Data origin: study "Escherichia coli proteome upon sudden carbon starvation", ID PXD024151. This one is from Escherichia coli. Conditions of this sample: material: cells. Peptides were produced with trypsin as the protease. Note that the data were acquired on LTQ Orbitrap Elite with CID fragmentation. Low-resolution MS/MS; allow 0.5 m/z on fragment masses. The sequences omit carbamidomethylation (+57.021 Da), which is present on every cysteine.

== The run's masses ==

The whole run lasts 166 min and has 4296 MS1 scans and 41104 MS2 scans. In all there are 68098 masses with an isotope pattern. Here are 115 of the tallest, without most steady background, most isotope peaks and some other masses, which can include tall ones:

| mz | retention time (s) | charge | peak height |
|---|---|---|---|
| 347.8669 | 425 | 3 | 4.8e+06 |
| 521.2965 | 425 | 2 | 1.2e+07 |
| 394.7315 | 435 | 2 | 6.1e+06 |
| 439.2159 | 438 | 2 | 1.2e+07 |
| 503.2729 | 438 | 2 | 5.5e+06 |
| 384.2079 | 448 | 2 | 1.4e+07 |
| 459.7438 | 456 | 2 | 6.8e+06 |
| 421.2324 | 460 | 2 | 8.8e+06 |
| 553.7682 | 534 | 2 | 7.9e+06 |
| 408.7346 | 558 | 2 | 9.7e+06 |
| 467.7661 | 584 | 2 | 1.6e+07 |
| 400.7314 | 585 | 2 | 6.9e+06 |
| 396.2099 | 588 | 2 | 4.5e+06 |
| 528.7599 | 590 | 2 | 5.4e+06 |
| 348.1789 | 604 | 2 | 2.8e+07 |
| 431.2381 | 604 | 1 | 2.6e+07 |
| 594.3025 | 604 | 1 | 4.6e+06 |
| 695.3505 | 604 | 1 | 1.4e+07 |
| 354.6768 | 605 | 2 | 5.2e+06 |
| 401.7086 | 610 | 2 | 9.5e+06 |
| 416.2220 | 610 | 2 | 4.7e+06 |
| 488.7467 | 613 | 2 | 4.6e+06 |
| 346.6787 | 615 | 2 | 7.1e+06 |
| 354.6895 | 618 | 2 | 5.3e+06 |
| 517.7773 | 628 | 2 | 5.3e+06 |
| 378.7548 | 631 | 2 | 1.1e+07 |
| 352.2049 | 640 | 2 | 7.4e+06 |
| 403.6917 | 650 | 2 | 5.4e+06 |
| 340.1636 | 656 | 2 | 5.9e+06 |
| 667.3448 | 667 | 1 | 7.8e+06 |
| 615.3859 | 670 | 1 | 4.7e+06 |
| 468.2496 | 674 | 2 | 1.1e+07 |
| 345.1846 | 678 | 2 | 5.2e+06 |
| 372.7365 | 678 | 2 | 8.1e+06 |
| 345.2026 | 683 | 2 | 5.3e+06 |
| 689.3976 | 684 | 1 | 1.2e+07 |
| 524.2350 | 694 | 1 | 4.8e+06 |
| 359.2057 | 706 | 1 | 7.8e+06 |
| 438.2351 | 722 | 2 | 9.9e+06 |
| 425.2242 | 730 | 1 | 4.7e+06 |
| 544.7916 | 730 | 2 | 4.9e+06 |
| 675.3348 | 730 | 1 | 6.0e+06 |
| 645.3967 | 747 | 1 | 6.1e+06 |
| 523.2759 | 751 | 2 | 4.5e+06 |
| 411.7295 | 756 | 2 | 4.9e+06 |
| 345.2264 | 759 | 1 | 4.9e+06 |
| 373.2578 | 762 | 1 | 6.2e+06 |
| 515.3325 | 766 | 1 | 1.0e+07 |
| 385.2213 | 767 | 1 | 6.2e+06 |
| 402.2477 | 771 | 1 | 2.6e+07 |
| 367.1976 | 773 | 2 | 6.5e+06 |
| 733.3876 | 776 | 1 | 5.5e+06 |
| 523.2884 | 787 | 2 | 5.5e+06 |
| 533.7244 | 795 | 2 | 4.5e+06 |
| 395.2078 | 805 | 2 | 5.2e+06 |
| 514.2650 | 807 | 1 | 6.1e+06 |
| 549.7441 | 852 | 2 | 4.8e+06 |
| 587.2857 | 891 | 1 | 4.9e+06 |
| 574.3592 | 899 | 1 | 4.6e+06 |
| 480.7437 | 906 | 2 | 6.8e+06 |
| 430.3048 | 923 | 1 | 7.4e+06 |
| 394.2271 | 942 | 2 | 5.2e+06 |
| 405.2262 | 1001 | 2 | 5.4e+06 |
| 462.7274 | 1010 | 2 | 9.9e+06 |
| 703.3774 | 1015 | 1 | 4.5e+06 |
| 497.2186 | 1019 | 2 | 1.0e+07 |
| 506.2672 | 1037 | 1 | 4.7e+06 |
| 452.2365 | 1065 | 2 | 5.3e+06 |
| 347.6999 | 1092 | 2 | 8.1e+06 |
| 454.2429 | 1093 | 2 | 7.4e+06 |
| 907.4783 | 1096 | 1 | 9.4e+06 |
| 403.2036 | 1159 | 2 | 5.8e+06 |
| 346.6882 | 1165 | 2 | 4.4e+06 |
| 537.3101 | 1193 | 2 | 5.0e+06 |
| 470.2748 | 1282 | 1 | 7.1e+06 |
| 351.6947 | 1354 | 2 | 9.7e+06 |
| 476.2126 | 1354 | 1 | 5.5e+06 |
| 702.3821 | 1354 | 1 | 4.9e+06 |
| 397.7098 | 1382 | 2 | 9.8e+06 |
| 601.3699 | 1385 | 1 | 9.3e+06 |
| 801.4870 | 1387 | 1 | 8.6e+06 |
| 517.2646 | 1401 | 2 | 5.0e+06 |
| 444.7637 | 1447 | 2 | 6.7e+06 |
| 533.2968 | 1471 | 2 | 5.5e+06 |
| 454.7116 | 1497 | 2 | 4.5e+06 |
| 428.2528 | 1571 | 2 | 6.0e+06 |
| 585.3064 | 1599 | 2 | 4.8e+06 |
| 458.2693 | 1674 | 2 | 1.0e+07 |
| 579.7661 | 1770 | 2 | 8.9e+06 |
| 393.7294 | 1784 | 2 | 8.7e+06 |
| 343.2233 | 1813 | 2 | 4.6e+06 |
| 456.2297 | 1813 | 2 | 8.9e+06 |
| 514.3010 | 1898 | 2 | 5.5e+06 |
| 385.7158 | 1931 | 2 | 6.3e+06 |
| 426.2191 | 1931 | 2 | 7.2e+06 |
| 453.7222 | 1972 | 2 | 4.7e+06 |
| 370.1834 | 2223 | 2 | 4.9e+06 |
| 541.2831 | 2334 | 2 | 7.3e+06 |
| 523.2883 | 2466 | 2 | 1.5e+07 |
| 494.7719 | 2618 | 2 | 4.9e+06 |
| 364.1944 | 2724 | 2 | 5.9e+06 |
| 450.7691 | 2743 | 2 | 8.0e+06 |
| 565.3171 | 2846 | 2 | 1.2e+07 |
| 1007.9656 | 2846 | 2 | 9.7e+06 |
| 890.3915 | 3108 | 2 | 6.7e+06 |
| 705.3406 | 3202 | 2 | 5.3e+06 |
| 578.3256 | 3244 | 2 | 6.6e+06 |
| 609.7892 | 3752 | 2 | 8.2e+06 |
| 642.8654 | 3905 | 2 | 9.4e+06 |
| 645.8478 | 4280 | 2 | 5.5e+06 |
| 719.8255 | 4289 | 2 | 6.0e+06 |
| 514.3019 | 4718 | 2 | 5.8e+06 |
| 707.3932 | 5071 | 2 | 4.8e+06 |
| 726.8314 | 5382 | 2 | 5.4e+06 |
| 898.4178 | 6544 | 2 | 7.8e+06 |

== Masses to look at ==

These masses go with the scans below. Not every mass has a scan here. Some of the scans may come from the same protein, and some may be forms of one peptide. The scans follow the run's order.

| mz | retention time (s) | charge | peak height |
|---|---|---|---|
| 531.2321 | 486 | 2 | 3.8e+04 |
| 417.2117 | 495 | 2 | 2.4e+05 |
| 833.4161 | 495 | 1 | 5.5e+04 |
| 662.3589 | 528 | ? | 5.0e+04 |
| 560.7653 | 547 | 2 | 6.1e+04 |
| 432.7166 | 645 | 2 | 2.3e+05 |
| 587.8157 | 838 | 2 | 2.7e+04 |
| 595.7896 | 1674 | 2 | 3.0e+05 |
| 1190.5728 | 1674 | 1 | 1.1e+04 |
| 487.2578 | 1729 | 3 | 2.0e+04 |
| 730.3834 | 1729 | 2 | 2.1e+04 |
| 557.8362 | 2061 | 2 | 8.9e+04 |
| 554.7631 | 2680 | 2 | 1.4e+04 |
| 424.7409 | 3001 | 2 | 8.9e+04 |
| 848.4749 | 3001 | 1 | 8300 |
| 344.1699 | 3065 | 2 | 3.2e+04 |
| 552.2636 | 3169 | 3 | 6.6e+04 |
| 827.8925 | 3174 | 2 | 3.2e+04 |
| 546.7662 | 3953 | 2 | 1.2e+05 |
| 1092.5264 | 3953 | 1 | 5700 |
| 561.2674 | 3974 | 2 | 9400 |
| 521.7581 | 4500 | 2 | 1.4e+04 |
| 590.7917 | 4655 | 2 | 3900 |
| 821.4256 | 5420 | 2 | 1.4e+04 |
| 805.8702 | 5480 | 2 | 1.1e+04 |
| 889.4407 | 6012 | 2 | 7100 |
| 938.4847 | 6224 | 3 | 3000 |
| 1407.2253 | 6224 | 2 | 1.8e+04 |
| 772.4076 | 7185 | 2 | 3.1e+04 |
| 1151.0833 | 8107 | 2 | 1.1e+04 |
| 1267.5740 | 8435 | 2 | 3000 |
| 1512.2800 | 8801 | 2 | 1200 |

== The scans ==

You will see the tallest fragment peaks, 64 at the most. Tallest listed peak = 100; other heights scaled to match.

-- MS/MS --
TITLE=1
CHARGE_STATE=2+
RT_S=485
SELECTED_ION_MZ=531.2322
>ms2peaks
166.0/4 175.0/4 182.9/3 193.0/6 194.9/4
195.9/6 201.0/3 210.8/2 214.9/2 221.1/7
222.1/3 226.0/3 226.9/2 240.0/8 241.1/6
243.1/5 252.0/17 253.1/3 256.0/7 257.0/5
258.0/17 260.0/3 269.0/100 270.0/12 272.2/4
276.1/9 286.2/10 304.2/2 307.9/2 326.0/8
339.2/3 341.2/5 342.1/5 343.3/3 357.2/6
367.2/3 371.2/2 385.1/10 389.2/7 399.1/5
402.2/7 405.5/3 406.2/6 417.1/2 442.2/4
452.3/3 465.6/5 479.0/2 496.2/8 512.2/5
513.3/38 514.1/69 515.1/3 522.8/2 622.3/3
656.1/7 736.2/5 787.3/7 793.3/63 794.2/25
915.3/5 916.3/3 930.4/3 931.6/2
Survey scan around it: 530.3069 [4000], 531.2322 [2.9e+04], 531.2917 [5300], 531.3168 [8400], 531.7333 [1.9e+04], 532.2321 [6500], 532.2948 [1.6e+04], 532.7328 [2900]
Assignment: MHGNSEMQK
Probability correct: 0.99
Peaks accounted for: b_2-NH3 = 252.0; y_2-NH3 = 258.0; b_2 = 269.0; b_3 = 326.0; b_7-H2O^2+ = 385.1; y_3 = 406.2; y_5 = 622.3; b_6 = 656.1; y_6 = 736.2; b_7 = 787.3; y_7 = 793.3; y_7 isotope = 794.2; b_8 = 915.3; b_8 isotope = 916.3; y_8 = 930.4

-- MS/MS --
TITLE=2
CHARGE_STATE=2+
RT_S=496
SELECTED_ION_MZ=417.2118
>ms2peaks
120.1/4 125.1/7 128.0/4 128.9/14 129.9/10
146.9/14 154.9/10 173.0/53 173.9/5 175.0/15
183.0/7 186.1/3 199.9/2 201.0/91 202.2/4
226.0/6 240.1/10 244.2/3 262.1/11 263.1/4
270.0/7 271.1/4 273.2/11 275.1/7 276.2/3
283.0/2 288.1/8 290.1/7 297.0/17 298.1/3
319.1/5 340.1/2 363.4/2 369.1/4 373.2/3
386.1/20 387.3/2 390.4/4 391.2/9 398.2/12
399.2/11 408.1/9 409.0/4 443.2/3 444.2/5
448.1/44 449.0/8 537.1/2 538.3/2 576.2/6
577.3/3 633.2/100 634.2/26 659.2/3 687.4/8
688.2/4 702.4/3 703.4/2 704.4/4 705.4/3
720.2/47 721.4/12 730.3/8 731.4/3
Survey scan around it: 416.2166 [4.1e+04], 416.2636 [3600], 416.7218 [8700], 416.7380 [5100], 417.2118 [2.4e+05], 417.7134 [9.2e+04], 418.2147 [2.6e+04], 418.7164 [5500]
Assignment: ISGQGTDR
Probability correct: 0.99
Peaks accounted for: a_2 = 173.0; y_1 = 175.0; b_2-H2O = 183.0; b_2 = 201.0; b_3-H2O = 240.1; y_2 = 290.1; b_4-NH3 = 369.1; y_3-H2O = 373.2; b_4 = 386.1; y_3 = 391.2; parent-H2O^2+ = 408.1; b_5 = 443.2; y_4 = 448.1; y_4 isotope = 449.0; y_5 = 576.2; y_5 isotope = 577.3; y_6 = 633.2; y_6 isotope = 634.2; b_7 = 659.2; y_7 = 720.2; y_7 isotope = 721.4

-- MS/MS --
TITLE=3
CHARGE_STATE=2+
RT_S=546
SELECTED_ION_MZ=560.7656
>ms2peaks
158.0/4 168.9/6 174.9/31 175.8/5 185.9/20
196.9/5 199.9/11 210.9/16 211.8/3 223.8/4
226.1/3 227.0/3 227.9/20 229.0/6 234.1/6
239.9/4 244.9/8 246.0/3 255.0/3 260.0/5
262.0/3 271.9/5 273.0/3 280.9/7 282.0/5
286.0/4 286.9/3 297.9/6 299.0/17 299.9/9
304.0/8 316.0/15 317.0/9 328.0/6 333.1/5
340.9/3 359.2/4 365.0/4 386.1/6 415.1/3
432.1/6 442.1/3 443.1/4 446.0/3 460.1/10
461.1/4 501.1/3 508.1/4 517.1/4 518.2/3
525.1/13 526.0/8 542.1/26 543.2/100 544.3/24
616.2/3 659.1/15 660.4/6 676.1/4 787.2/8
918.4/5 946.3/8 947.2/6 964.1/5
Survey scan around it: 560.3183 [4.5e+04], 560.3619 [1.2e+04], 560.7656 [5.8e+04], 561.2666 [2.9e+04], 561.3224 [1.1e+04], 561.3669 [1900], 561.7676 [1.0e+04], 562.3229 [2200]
Assignment: ANMQSERER
Probability correct: 0.99
Peaks accounted for: b_2-NH3 = 168.9; y_1 = 174.9; b_2 = 185.9; b_3-H2O = 299.0; y_2 = 304.0; b_3 = 317.0; y_3-H2O = 442.1; y_3-NH3 = 443.1; y_3 = 460.1; y_3 isotope = 461.1; y_8^2+ = 525.1; y_5-NH3 = 659.1; y_5 = 676.1; y_6-NH3 = 787.2; b_8 = 946.3; b_8 isotope = 947.2

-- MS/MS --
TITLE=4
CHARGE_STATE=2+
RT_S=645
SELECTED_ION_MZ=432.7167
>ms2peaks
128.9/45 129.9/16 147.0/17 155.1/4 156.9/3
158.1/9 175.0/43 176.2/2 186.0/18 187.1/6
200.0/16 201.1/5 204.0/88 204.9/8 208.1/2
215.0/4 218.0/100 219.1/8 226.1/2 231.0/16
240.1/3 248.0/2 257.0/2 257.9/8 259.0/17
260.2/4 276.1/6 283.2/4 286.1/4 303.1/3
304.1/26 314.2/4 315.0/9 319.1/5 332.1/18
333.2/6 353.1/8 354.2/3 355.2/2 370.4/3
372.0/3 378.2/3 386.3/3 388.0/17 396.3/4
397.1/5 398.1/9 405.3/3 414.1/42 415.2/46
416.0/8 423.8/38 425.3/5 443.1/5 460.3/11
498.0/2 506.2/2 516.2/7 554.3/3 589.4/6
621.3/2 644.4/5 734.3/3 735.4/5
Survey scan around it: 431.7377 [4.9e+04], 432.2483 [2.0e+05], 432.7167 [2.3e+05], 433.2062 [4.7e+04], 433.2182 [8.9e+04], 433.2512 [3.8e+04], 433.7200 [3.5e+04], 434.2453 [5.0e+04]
Assignment: QFEQQGK
Probability correct: 0.99
Peaks accounted for: y_1-H2O = 128.9; y_1 = 147.0; y_2-H2O = 186.0; y_2 = 204.0; y_4^2+ = 231.0; a_2 = 248.0; b_2-H2O = 257.9; b_2-NH3 = 259.0; b_2 = 276.1; y_3-H2O = 314.2; y_3-NH3 = 315.0; y_3 = 332.1; b_3-NH3 = 388.0; parent-H2O^2+ = 423.8; y_4-NH3 = 443.1; y_4 = 460.3; b_4-NH3 = 516.2

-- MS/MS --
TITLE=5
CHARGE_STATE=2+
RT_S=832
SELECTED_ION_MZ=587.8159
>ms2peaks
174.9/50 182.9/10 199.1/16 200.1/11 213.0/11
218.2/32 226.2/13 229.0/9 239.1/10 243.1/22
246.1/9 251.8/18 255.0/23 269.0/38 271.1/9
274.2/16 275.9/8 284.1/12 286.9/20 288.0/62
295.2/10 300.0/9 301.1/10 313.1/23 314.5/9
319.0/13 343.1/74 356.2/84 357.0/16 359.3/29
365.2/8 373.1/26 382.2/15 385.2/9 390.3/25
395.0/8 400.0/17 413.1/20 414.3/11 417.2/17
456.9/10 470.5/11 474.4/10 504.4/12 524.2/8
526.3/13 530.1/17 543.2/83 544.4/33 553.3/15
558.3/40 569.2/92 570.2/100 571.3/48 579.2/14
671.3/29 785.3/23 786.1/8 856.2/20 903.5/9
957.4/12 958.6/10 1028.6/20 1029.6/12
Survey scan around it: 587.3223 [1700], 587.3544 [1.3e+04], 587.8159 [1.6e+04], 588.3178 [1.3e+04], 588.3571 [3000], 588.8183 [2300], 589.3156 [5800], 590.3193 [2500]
Assignment: DRSAQLNATAK
Probability correct: 0.99
Peaks accounted for: y_2 = 218.2; b_2-NH3 = 255.0; b_3 = 359.3; y_4 = 390.3; b_4-NH3 = 413.1; y_5 = 504.4; b_5 = 558.3; parent-H2O^2+ = 579.2; b_6 = 671.3; b_7 = 785.3; y_9 = 903.5; b_9 = 957.4; b_10 = 1028.6; b_10 isotope = 1029.6

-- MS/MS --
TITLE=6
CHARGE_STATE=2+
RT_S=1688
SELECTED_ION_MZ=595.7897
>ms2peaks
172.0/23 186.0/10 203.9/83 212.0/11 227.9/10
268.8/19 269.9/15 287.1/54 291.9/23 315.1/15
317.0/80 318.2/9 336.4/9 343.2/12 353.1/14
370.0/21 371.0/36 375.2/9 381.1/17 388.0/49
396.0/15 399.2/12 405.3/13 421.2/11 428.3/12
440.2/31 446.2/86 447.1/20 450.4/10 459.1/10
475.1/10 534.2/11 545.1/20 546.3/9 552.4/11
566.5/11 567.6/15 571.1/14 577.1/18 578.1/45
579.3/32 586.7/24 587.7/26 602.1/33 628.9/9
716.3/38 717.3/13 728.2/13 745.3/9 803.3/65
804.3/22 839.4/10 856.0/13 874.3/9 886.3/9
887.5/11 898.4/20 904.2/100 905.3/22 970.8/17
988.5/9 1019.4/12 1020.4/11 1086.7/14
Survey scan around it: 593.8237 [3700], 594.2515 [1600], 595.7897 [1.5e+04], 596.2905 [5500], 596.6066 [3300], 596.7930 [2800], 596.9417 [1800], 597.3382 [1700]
Assignment: NGDTSNGVELGK
Probability correct: 0.99
Peaks accounted for: b_2 = 172.0; y_2-H2O = 186.0; y_2 = 203.9; b_3-H2O = 268.8; b_3 = 287.1; y_3 = 317.0; b_4-H2O = 370.0; b_4-NH3 = 371.0; b_4 = 388.0; y_4 = 446.2; b_5 = 475.1; y_5 = 545.1; y_5 isotope = 546.3; b_6-H2O = 571.1; parent-H2O^2+ = 586.7; y_6 = 602.1; y_7 = 716.3; y_7 isotope = 717.3; b_8-NH3 = 728.2; b_8 = 745.3; y_8 = 803.3; y_8 isotope = 804.3; b_9 = 874.3; y_9-H2O = 886.3; y_9 = 904.2; y_9 isotope = 905.3; y_10 = 1019.4

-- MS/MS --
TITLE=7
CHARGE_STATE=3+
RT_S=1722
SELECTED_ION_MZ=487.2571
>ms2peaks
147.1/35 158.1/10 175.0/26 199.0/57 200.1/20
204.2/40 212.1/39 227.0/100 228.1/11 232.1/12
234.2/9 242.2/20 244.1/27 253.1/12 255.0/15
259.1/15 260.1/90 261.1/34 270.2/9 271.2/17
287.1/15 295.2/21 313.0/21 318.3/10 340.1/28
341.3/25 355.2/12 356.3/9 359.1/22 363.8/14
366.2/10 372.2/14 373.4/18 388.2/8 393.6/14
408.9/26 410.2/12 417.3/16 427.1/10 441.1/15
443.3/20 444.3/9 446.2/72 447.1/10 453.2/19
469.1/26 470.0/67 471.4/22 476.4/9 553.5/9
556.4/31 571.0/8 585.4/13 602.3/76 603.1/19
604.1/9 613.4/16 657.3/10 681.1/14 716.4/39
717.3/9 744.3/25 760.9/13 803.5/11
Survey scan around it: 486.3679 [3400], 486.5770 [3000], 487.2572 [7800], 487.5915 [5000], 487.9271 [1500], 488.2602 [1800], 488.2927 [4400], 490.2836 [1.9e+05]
Relative to scan 6, the neutral mass is about 269.18 Da heavier. Shared peaks include scan 6's y_2, y_4, y_6, y_7 and y_8. Shifted by that mass: that scan's b_5 to 744.3 (b_7 here).
Assignment: LRNGDTSNGVELGK
Probability correct: 0.99
Peaks accounted for: y_1 = 147.1; y_2 = 204.2; a_2 = 242.2; b_2-NH3 = 253.1; b_2 = 270.2; y_7^2+ = 359.1; b_3-H2O = 366.2; y_4 = 446.2; y_4 isotope = 447.1; y_9^2+ = 453.2; y_6 = 602.3; y_6 isotope = 603.1; b_6 or b_13^2+ = 657.3; y_7 = 716.4; y_7 isotope = 717.3; b_7 = 744.3; y_8 = 803.5

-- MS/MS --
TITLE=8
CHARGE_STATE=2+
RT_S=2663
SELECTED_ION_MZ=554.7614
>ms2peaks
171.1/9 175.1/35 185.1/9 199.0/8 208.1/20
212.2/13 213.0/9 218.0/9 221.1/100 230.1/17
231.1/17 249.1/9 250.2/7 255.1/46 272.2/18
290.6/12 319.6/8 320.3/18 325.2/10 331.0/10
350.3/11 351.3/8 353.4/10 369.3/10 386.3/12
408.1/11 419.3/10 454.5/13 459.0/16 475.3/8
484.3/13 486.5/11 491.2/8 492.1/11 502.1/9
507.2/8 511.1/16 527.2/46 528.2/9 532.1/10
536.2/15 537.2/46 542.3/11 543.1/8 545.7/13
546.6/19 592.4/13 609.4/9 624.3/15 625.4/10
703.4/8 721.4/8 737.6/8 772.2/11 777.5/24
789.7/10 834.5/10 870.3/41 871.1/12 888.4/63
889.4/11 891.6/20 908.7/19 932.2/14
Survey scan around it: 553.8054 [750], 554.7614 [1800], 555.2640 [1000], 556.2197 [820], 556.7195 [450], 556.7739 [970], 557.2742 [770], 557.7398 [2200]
Assignment: EAM(ox)ADRVVMA
Probability correct: 0.80
Not ruled out: anything else - 0.20
Peaks accounted for: y_2 = 221.1; y_3 = 320.3; y_4 or b_4 = 419.3; parent-H2O^2+ = 545.7; b_8 = 888.4; b_8 isotope = 889.4

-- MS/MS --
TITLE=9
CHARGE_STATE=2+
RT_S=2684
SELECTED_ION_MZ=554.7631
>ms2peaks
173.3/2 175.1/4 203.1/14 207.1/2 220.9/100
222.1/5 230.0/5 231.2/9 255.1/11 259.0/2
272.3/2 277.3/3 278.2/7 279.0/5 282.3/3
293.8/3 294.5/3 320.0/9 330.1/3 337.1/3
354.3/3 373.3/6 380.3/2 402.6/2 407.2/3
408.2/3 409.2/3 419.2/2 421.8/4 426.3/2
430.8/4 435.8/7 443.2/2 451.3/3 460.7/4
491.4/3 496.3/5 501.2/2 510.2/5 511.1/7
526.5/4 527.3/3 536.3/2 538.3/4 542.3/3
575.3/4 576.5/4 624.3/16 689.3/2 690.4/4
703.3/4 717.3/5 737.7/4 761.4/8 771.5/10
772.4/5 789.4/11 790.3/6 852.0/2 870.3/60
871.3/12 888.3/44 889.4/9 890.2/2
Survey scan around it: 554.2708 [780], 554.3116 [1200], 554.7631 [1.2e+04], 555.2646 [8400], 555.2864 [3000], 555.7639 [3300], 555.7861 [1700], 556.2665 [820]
Assignment: EAM(ox)ADRVVMA
Probability correct: 0.99
Peaks accounted for: y_2-H2O = 203.1; y_2 = 220.9; y_3 or a_3 = 320.0; b_3-H2O = 330.1; y_5 = 575.3; b_7 = 789.4; b_7 isotope = 790.3; b_8-H2O = 870.3; b_8 = 888.3; b_8 isotope = 889.4

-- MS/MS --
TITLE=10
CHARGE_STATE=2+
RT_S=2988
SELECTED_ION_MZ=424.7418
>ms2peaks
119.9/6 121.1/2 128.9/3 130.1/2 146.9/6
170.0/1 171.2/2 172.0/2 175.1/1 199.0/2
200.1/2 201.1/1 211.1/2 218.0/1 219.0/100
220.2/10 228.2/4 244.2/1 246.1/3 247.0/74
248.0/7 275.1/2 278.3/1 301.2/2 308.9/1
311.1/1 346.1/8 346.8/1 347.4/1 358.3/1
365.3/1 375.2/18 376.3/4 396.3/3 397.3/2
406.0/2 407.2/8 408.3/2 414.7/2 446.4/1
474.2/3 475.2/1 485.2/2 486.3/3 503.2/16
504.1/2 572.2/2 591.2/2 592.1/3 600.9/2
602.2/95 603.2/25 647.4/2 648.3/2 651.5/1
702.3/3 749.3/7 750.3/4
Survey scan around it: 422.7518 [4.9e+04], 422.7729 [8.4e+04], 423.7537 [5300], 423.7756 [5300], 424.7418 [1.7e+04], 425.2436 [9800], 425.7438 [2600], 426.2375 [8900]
Assignment: VFVQPMK
Probability correct: 0.99
Peaks accounted for: imm F = 119.9; y_1 = 146.9; a_2 = 219.0; b_2 = 247.0; b_3 = 346.1; y_3 or y_6^2+ = 375.2; b_4 = 474.2; b_4 isotope = 475.2; y_4-H2O = 485.2; y_4 = 503.2; y_4 isotope = 504.1; y_5 = 602.2; y_5 isotope = 603.2; b_6 = 702.3; y_6 = 749.3; y_6 isotope = 750.3

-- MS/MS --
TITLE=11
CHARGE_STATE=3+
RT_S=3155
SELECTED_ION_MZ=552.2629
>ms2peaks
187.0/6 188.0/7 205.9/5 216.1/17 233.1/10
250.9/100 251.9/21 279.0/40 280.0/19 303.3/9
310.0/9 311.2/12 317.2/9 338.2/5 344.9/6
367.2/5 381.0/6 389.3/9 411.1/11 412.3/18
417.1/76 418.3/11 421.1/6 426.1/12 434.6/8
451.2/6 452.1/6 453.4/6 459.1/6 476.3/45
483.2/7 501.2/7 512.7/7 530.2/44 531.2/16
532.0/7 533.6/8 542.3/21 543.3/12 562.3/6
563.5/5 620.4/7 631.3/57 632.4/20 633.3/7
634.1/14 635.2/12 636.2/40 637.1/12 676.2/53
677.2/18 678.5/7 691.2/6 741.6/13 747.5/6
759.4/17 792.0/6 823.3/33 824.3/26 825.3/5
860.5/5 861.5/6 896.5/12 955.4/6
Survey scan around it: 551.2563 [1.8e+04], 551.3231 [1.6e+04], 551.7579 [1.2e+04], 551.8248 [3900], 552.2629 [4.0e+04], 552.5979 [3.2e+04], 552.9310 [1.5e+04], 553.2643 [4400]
Assignment: SKEMCPYQTLNQR
Probability correct: 0.99
Peaks accounted for: a_2 = 188.0; b_2 = 216.1; y_2 = 303.3; a_3 = 317.2; b_6^2+ = 367.2; y_3 = 417.1; y_3 isotope = 418.3; b_4-NH3 = 459.1; b_4 = 476.3; b_8^2+ = 512.7; y_4 = 530.2; y_4 isotope = 531.2; y_5 = 631.3; y_5 isotope = 632.4; b_5 = 636.2; b_5 isotope = 637.1; y_6 = 759.4

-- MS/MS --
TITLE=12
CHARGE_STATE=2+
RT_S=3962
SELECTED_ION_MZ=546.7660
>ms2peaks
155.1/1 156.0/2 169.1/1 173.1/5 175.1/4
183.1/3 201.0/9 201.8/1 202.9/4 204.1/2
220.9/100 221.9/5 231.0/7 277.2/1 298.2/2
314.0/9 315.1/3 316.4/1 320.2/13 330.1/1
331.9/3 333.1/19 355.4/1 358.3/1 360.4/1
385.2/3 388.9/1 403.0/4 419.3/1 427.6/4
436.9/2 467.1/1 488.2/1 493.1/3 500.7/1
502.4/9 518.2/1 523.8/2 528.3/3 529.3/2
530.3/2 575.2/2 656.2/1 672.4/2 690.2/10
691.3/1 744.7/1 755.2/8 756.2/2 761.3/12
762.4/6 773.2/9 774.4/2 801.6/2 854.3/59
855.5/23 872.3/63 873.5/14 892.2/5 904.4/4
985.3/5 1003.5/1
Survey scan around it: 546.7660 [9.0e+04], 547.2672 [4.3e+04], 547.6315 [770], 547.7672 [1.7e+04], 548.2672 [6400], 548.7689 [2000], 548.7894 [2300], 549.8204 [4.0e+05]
Relative to scan 9, the neutral mass is about 15.99 Da lighter. The peaks in common include scan 9's y_2. Moved by the same mass: scan 9's b_7 to 773.2, b_8 to 872.3.
Assignment: EAMADRVVMA
Probability correct: 0.99
Peaks accounted for: a_2 = 173.1; b_2-H2O = 183.1; b_2 = 201.0; y_2-H2O = 202.9; y_2 = 220.9; b_3-H2O = 314.0; y_3 = 320.2; b_3 = 331.9; b_4 = 403.0; b_9^2+ = 502.4; y_6 = 690.2; y_6 isotope = 691.3; b_7-H2O = 755.2; y_7 = 761.3; y_7 isotope = 762.4; b_7 = 773.2; b_8-H2O = 854.3; b_8-H2O isotope = 855.5; b_8 = 872.3; b_8 isotope = 873.5; y_8 = 892.2; b_9-H2O = 985.3

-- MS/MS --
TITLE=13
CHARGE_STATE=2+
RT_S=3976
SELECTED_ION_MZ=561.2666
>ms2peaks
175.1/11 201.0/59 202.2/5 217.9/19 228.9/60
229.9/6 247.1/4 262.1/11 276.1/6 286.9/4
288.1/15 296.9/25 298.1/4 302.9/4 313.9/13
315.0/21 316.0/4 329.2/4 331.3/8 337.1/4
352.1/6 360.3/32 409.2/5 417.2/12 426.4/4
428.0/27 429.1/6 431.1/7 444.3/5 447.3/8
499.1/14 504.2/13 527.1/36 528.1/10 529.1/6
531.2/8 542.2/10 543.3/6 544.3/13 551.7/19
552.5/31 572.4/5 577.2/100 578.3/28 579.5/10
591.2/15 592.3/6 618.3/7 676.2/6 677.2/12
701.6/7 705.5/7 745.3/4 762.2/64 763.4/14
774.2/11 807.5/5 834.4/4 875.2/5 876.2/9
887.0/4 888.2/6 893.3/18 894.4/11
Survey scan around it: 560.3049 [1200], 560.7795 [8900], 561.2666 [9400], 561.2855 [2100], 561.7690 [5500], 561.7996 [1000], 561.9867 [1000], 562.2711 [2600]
Assignment: DLMGNSSELR
Probability correct: 0.90
Peaks accounted for: y_1 = 175.1; a_2 = 201.0; b_2 = 228.9; y_2 = 288.1; b_3 = 360.3; y_3 or b_4 = 417.2; y_8^2+ = 447.3; y_4 = 504.2; b_5 = 531.2; parent-H2O^2+ = 552.5; y_5 = 591.2; y_5 isotope = 592.3; b_6 = 618.3; a_7 = 677.2; y_7-NH3 = 745.3; y_7 = 762.2; y_7 isotope = 763.4; b_8 = 834.4; y_8-H2O = 875.2; y_8-NH3 = 876.2; y_8 = 893.3; y_8 isotope = 894.4

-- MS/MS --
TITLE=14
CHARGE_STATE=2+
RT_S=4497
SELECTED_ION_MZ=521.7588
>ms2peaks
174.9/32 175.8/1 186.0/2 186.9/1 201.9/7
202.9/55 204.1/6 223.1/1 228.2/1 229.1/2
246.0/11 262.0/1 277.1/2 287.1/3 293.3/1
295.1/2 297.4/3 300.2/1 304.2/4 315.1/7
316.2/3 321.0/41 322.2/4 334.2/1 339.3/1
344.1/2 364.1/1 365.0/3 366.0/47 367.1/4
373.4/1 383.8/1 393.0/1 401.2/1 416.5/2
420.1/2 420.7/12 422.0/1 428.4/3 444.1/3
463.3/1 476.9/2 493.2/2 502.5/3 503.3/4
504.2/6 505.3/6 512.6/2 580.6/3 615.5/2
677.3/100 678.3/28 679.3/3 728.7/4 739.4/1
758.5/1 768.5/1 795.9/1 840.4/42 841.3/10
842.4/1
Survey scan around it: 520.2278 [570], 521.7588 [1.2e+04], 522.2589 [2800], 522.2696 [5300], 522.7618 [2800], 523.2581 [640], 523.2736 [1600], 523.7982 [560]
Assignment: AMYPYIER
Probability correct: 0.99
Peaks accounted for: y_1 or a_2 = 174.9; b_2 = 202.9; y_2-NH3 = 287.1; y_2 = 304.2; b_3 = 366.0; b_3 isotope = 367.1; y_6^2+ = 420.7; y_5 = 677.3; y_5 isotope = 678.3; y_6 = 840.4; y_6 isotope = 841.3

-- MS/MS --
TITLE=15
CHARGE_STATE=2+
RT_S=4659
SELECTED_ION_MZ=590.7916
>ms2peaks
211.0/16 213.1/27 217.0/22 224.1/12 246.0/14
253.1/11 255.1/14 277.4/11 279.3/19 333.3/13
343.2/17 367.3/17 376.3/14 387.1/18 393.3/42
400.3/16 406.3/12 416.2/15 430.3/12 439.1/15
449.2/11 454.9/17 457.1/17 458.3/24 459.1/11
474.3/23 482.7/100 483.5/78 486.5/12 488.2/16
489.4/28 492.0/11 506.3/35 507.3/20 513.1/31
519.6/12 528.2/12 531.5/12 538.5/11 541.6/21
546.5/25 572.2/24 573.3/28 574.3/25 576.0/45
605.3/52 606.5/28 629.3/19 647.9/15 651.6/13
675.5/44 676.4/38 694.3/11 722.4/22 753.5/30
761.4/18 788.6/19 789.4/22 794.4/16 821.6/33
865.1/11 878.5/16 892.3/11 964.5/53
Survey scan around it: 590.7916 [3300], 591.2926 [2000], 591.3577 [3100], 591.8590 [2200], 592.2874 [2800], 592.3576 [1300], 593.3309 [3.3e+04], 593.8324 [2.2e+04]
Assignment: TDPDFVIM(ox)AR
Probability correct: 0.99
Peaks accounted for: b_2 = 217.0; y_2 = 246.0; y_3 = 393.3; y_8^2+ = 482.7; y_4-H2O = 488.2; y_4 = 506.3; b_5 = 576.0; y_5 = 605.3; b_6 = 675.5; y_8 = 964.5

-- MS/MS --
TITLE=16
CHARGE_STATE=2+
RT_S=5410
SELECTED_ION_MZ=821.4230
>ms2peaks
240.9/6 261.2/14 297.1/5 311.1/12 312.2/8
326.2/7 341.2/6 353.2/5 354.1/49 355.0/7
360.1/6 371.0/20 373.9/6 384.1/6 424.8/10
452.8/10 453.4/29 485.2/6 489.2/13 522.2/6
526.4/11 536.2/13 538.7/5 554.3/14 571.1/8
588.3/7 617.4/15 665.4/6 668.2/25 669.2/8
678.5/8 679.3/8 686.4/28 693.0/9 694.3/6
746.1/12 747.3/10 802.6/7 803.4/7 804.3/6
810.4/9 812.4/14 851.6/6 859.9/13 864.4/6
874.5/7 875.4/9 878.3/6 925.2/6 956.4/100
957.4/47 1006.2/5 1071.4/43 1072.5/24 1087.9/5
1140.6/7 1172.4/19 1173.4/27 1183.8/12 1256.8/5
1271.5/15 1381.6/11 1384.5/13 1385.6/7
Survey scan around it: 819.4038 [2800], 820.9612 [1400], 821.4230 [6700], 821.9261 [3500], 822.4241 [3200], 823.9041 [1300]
Assignment: QEIVTDPLEQEVNK
Probability correct: 0.99
Peaks accounted for: b_2-NH3 = 240.9; y_2 = 261.2; b_3-H2O = 353.2; b_3-NH3 = 354.1; b_3-NH3 isotope = 355.0; y_3 = 360.1; b_3 = 371.0; y_4 = 489.2; y_9^2+ = 536.2; b_5-NH3 = 554.3; b_5 = 571.1; y_5 = 617.4; b_6-H2O = 668.2; b_6 = 686.4; y_12^2+ = 693.0; y_6 = 746.1; parent-H2O^2+ = 812.4; b_8-H2O = 878.3; y_8 = 956.4; y_8 isotope = 957.4; y_9 = 1071.4; y_9 isotope = 1072.5; y_10 = 1172.4; y_11 = 1271.5; b_12 = 1381.6; y_12 = 1384.5; y_12 isotope = 1385.6

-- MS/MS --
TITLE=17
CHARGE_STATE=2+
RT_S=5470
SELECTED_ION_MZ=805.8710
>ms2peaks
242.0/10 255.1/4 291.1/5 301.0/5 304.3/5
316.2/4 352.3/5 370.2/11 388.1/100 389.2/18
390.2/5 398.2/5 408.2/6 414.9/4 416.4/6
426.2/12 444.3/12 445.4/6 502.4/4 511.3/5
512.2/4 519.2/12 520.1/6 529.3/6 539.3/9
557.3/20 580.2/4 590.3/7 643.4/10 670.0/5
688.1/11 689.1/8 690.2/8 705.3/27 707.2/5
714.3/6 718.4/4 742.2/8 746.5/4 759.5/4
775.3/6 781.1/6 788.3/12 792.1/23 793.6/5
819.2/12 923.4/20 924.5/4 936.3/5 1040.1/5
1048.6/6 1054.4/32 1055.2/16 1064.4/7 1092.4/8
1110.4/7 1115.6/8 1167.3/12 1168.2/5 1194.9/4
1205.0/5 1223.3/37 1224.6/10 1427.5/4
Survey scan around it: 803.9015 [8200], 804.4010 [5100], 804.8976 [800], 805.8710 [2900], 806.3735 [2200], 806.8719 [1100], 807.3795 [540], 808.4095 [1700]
Assignment: IAGSDIMMSDAMPSGK
Probability correct: 0.99
Peaks accounted for: b_3 = 242.0; y_3 = 291.1; a_4 = 301.0; y_4-H2O = 370.2; y_4 = 388.1; y_4 isotope = 389.2; b_5-H2O = 426.2; b_5 = 444.3; y_5 = 519.2; a_6 = 529.3; b_6-H2O = 539.3; b_6 = 557.3; y_6 = 590.3; b_7 or y_7-NH3 = 688.1; y_7 = 705.3; y_8-NH3 = 775.3; y_8 = 792.1; b_8 = 819.2; y_9 = 923.4; y_9 isotope = 924.5; y_10 = 1054.4; y_10 isotope = 1055.2; a_11 = 1064.4; b_11 = 1092.4; y_11 = 1167.3; y_11 isotope = 1168.2; b_12 = 1223.3

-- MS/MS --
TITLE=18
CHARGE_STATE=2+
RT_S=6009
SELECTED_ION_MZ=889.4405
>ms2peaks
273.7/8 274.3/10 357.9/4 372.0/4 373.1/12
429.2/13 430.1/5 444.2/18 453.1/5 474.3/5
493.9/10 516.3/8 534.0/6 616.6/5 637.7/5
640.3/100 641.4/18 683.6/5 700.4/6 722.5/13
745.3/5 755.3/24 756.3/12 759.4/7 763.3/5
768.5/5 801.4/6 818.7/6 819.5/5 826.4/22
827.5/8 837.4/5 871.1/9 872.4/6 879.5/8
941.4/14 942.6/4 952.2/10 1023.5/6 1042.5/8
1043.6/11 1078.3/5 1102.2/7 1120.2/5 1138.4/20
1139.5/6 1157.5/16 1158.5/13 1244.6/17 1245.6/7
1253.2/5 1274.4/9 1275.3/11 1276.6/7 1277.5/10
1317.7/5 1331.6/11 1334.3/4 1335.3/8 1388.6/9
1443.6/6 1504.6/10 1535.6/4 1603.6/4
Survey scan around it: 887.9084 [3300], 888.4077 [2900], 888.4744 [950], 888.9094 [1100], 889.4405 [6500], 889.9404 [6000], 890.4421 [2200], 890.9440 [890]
Assignment: EIFGSSDTDADPVAVVR
Probability correct: 0.99
Peaks accounted for: b_3-H2O = 372.0; y_3 = 373.1; b_4-H2O = 429.2; y_4 = 444.2; b_5-H2O = 516.3; y_6 = 640.3; y_6 isotope = 641.4; y_7 = 755.3; y_7 isotope = 756.3; y_15^2+ = 768.5; y_8 = 826.4; y_8 isotope = 827.5; b_8 = 837.4; y_9 = 941.4; y_9 isotope = 942.6; b_9 = 952.2; b_10 = 1023.5; y_10 = 1042.5; b_11-H2O = 1120.2; b_11 = 1138.4; y_11 = 1157.5; y_11 isotope = 1158.5; y_12 = 1244.6; y_12 isotope = 1245.6; y_13 = 1331.6; b_13 = 1334.3; y_14 = 1388.6; b_15 = 1504.6; y_15 = 1535.6; b_16 = 1603.6

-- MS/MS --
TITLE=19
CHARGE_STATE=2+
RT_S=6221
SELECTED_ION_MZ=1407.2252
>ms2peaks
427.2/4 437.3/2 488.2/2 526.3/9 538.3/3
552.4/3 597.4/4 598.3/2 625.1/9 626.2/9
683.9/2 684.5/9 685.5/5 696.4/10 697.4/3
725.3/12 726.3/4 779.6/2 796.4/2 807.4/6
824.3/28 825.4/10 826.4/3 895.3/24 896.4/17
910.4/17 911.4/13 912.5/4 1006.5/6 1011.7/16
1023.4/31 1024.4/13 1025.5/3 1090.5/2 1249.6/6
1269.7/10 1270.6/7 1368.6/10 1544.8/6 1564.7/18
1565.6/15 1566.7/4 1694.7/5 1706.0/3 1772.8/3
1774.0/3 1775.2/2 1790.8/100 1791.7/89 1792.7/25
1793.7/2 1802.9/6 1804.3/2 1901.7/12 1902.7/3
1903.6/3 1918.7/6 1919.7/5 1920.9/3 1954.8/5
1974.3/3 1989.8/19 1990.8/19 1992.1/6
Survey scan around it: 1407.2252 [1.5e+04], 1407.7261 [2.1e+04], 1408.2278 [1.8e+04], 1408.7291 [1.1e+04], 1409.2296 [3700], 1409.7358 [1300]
Assignment: AQPEAEVVAQPEPVVEETPEPVAIER
Probability correct: 0.90
Peaks accounted for: y_4 = 488.2; y_6 = 684.5; y_6 isotope = 685.5; b_7 = 725.3; b_7 isotope = 726.3; b_8-NH3 = 807.4; b_8 = 824.3; b_8 isotope = 825.4; b_9 = 895.3; b_9 isotope = 896.4; y_8 = 910.4; y_8 isotope = 911.4; b_10-NH3 = 1006.5; y_9 = 1011.7; b_10 = 1023.4; b_10 isotope = 1024.4; b_12 = 1249.6; y_11 = 1269.7; y_11 isotope = 1270.6; y_12 = 1368.6; b_15 = 1544.8; y_14 = 1564.7; y_14 isotope = 1565.6; y_16-H2O = 1772.8; y_16 = 1790.8; y_16 isotope = 1791.7; b_17 = 1802.9; y_17 = 1918.7; y_17 isotope = 1919.7; y_18 = 1989.8; y_18 isotope = 1990.8

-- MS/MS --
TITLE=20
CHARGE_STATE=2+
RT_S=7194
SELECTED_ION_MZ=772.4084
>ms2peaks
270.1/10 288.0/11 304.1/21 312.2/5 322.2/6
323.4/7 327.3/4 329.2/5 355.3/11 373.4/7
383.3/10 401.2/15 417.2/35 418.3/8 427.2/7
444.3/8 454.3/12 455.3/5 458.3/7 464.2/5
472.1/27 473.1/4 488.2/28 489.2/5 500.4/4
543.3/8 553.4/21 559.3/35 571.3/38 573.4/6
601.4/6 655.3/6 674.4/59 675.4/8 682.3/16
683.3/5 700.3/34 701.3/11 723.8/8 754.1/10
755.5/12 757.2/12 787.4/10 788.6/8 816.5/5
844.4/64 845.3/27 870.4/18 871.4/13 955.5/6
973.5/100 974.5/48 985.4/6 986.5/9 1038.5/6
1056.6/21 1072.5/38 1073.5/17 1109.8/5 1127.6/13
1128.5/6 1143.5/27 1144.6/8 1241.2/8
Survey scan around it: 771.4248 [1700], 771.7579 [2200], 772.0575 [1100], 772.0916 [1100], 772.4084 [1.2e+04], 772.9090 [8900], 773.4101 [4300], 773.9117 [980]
Assignment: TDALAVEGLDAAIER
Probability correct: 0.99
Peaks accounted for: b_3-H2O = 270.1; b_3 = 288.0; y_2 = 304.1; b_4 = 401.2; y_3 = 417.2; y_3 isotope = 418.3; a_5 = 444.3; b_5-H2O = 454.3; b_5 = 472.1; b_5 isotope = 473.1; y_4 = 488.2; y_4 isotope = 489.2; a_6 = 543.3; b_6-H2O = 553.4; y_5 = 559.3; b_6 = 571.3; y_13-H2O^2+ = 655.3; y_6 = 674.4; y_6 isotope = 675.4; b_7-H2O = 682.3; b_7 = 700.3; b_7 isotope = 701.3; b_8 = 757.2; y_7 = 787.4; y_8 = 844.4; y_8 isotope = 845.3; b_9 = 870.4; b_9 isotope = 871.4; y_9-H2O = 955.5; y_9 = 973.5; y_9 isotope = 974.5; b_10 = 985.4; b_11-H2O = 1038.5; b_11 = 1056.6; y_10 = 1072.5; y_10 isotope = 1073.5; b_12 = 1127.6; b_12 isotope = 1128.5; y_11 = 1143.5; y_11 isotope = 1144.6

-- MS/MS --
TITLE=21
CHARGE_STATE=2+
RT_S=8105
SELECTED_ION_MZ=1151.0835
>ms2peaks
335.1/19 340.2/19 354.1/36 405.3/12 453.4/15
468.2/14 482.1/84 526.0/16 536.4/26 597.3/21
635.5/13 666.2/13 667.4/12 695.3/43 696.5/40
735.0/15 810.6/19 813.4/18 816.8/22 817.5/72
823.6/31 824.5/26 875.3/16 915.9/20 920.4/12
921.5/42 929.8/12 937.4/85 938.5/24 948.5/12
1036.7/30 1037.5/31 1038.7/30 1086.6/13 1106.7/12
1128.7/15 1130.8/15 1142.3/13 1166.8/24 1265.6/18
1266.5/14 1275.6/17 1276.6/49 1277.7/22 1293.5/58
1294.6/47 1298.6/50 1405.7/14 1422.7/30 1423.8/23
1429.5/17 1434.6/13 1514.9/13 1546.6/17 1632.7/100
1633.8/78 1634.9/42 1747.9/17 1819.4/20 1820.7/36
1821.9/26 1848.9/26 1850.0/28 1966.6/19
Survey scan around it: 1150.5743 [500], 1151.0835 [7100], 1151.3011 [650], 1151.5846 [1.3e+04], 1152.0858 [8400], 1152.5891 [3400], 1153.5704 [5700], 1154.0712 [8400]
Assignment: (pyro)-QEIVTDPLEQEVNKNVFMGK
Probability correct: 0.99
Peaks accounted for: y_3 = 335.1; b_3 = 354.1; y_4 = 482.1; b_5-H2O = 536.4; y_6 = 695.3; y_7 = 823.6; y_16-H2O^2+ = 915.9; y_8-NH3 = 920.4; y_8 = 937.4; y_8 isotope = 938.5; y_9 = 1036.7; y_19-H2O^2+ = 1086.6; parent-H2O^2+ = 1142.3; b_11 = 1265.6; b_11 isotope = 1266.5; y_11-H2O = 1275.6; y_11-NH3 = 1276.6; y_11-NH3 isotope = 1277.7; y_11 = 1293.5; y_11 isotope = 1294.6; y_12-NH3 = 1405.7; y_12 = 1422.7; y_12 isotope = 1423.8; y_14 = 1632.7; y_14 isotope = 1633.8; y_15 = 1747.9; y_16 = 1848.9; y_16 isotope = 1850.0

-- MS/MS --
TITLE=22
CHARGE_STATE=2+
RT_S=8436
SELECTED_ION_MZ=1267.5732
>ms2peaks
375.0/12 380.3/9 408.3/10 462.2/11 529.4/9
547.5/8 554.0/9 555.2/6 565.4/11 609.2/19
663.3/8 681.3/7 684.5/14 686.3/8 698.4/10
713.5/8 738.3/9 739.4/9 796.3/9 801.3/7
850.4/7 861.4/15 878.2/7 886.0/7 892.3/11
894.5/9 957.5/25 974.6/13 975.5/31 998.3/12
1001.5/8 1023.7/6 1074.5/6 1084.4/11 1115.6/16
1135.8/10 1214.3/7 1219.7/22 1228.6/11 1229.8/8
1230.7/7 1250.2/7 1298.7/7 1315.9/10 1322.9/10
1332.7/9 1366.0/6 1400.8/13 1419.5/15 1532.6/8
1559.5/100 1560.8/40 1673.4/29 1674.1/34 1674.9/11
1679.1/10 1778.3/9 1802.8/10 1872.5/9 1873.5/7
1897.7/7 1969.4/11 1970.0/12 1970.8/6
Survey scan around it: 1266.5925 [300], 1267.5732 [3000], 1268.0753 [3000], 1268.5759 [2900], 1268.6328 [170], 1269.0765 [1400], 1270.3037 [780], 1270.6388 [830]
Assignment: YSGEQPAGANPFSLDDFEFSPMK
Probability correct: 0.99
Peaks accounted for: y_3 = 375.0; y_4 = 462.2; b_5-H2O = 547.5; b_5 = 565.4; y_5 = 609.2; y_6 = 738.3; b_9 = 861.4; b_10-H2O = 957.5; b_10 = 975.5; y_9 = 1115.6; b_12 = 1219.7; y_10 = 1228.6; y_10 isotope = 1229.8; y_11-NH3 = 1298.7; y_11 = 1315.9; b_14 = 1419.5; y_13 = 1559.5; y_14 = 1674.1; y_18 = 1970.0

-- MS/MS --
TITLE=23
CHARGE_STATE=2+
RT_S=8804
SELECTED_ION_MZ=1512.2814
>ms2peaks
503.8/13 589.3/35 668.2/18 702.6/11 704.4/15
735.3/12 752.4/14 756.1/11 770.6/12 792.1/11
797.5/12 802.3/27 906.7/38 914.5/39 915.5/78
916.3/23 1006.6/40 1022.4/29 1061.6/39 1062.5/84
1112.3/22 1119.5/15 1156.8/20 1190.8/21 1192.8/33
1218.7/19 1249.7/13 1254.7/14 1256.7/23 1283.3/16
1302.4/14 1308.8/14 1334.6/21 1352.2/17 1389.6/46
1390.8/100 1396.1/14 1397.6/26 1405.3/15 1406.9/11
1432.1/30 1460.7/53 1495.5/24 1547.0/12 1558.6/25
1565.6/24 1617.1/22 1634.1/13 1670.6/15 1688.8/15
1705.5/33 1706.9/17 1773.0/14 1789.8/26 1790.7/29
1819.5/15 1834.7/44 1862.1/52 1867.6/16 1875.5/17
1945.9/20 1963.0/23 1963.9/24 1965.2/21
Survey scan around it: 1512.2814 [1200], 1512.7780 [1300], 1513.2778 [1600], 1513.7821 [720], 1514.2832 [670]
Assignment: VIVSEAGASVYSASELAAQEFPDLDVSLR
Probability correct: 0.90
Peaks accounted for: y_5 = 589.3; y_8 = 914.5; y_9 = 1061.6; y_12 = 1389.6; y_13 = 1460.7; y_16 = 1789.8; y_16 isotope = 1790.7; b_20-NH3 = 1945.9; b_20 = 1963.0; b_20 isotope = 1963.9

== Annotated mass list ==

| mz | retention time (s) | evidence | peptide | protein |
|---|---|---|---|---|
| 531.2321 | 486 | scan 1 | MHGNSEMQK | dusA |
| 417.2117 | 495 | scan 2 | ISGQGTDR | murA |
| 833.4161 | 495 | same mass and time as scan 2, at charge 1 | ISGQGTDR | murA |
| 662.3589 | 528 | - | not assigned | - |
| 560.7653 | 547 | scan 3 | ANMQSERER | nuoB |
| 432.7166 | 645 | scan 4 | QFEQQGK | ftsY |
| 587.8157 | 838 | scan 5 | DRSAQLNATAK | rlmB |
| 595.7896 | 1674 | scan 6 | NGDTSNGVELGK | clpX |
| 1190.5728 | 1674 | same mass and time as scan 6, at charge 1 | NGDTSNGVELGK | clpX |
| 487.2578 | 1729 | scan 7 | LRNGDTSNGVELGK | clpX |
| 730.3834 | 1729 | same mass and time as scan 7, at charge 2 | LRNGDTSNGVELGK | clpX |
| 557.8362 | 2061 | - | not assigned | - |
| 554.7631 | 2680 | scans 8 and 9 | EAM(ox)ADRVVMA | rmf |
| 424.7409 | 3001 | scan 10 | VFVQPMK | trpA |
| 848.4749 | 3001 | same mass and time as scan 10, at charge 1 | VFVQPMK | trpA |
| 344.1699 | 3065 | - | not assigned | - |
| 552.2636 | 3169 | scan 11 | SKEMCPYQTLNQR | rmf |
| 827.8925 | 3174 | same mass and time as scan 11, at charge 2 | SKEMCPYQTLNQR | rmf |
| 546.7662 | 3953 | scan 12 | EAMADRVVMA | rmf |
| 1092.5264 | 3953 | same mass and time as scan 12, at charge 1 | EAMADRVVMA | rmf |
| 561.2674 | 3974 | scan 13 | DLMGNSSELR | yhgF |
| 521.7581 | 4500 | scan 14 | AMYPYIER | dusA |
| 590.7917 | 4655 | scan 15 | TDPDFVIM(ox)AR | prpB |
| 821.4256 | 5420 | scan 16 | QEIVTDPLEQEVNK | nuoB |
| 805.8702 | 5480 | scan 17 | IAGSDIMMSDAMPSGK | yjdN |
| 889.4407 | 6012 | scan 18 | EIFGSSDTDADPVAVVR | dusA |
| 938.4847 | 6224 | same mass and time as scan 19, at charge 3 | AQPEAEVVAQPEPVVEETPEPVAIER | ftsY |
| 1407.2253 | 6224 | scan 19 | AQPEAEVVAQPEPVVEETPEPVAIER | ftsY |
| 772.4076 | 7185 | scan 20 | TDALAVEGLDAAIER | prpB |
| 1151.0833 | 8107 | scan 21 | (pyro)-QEIVTDPLEQEVNKNVFMGK | nuoB |
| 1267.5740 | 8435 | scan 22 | YSGEQPAGANPFSLDDFEFSPMK | ftsK |
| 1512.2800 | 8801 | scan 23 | VIVSEAGASVYSASELAAQEFPDLDVSLR | yhgF |

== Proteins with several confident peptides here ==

- Scans 1, 14 and 18: 3 peptides of tRNA-dihydrouridine(20/20a) synthase (dusA, Q8X5V6). These scans cover residues 1-9 and 264-288 of its 345 residues.
- Scans 3, 16 and 21: 3 peptides of NADH-quinone oxidoreductase subunit B (nuoB, P0AFC9). These scans cover residues 22-41 and 195-203 of its 220 residues.
- Scans 4 and 19: 2 peptides of Signal recognition particle receptor FtsY (ftsY, P10121). These scans cover residues 84-109 and 316-322 of its 497 residues.
- Scans 6 and 7: 2 peptides of ATP-dependent Clp protease ATP-binding subunit ClpX (clpX, P0A6H3). These scans cover residues 99-112 of its 424 residues.
- Scans 9, 11 and 12: 2 peptides of Ribosome modulation factor (rmf, P0AFW3). These scans cover residues 25-37 and 46-55 of its 55 residues. Scan 8 may belong here too.
- Scans 13 and 23: 2 peptides of Protein YhgF (yhgF, P46837). These scans cover residues 413-441 and 589-598 of its 773 residues.
- Scans 15 and 20: 2 peptides of 2-methylisocitrate lyase (prpB, P77541). These scans cover residues 149-173 of its 296 residues.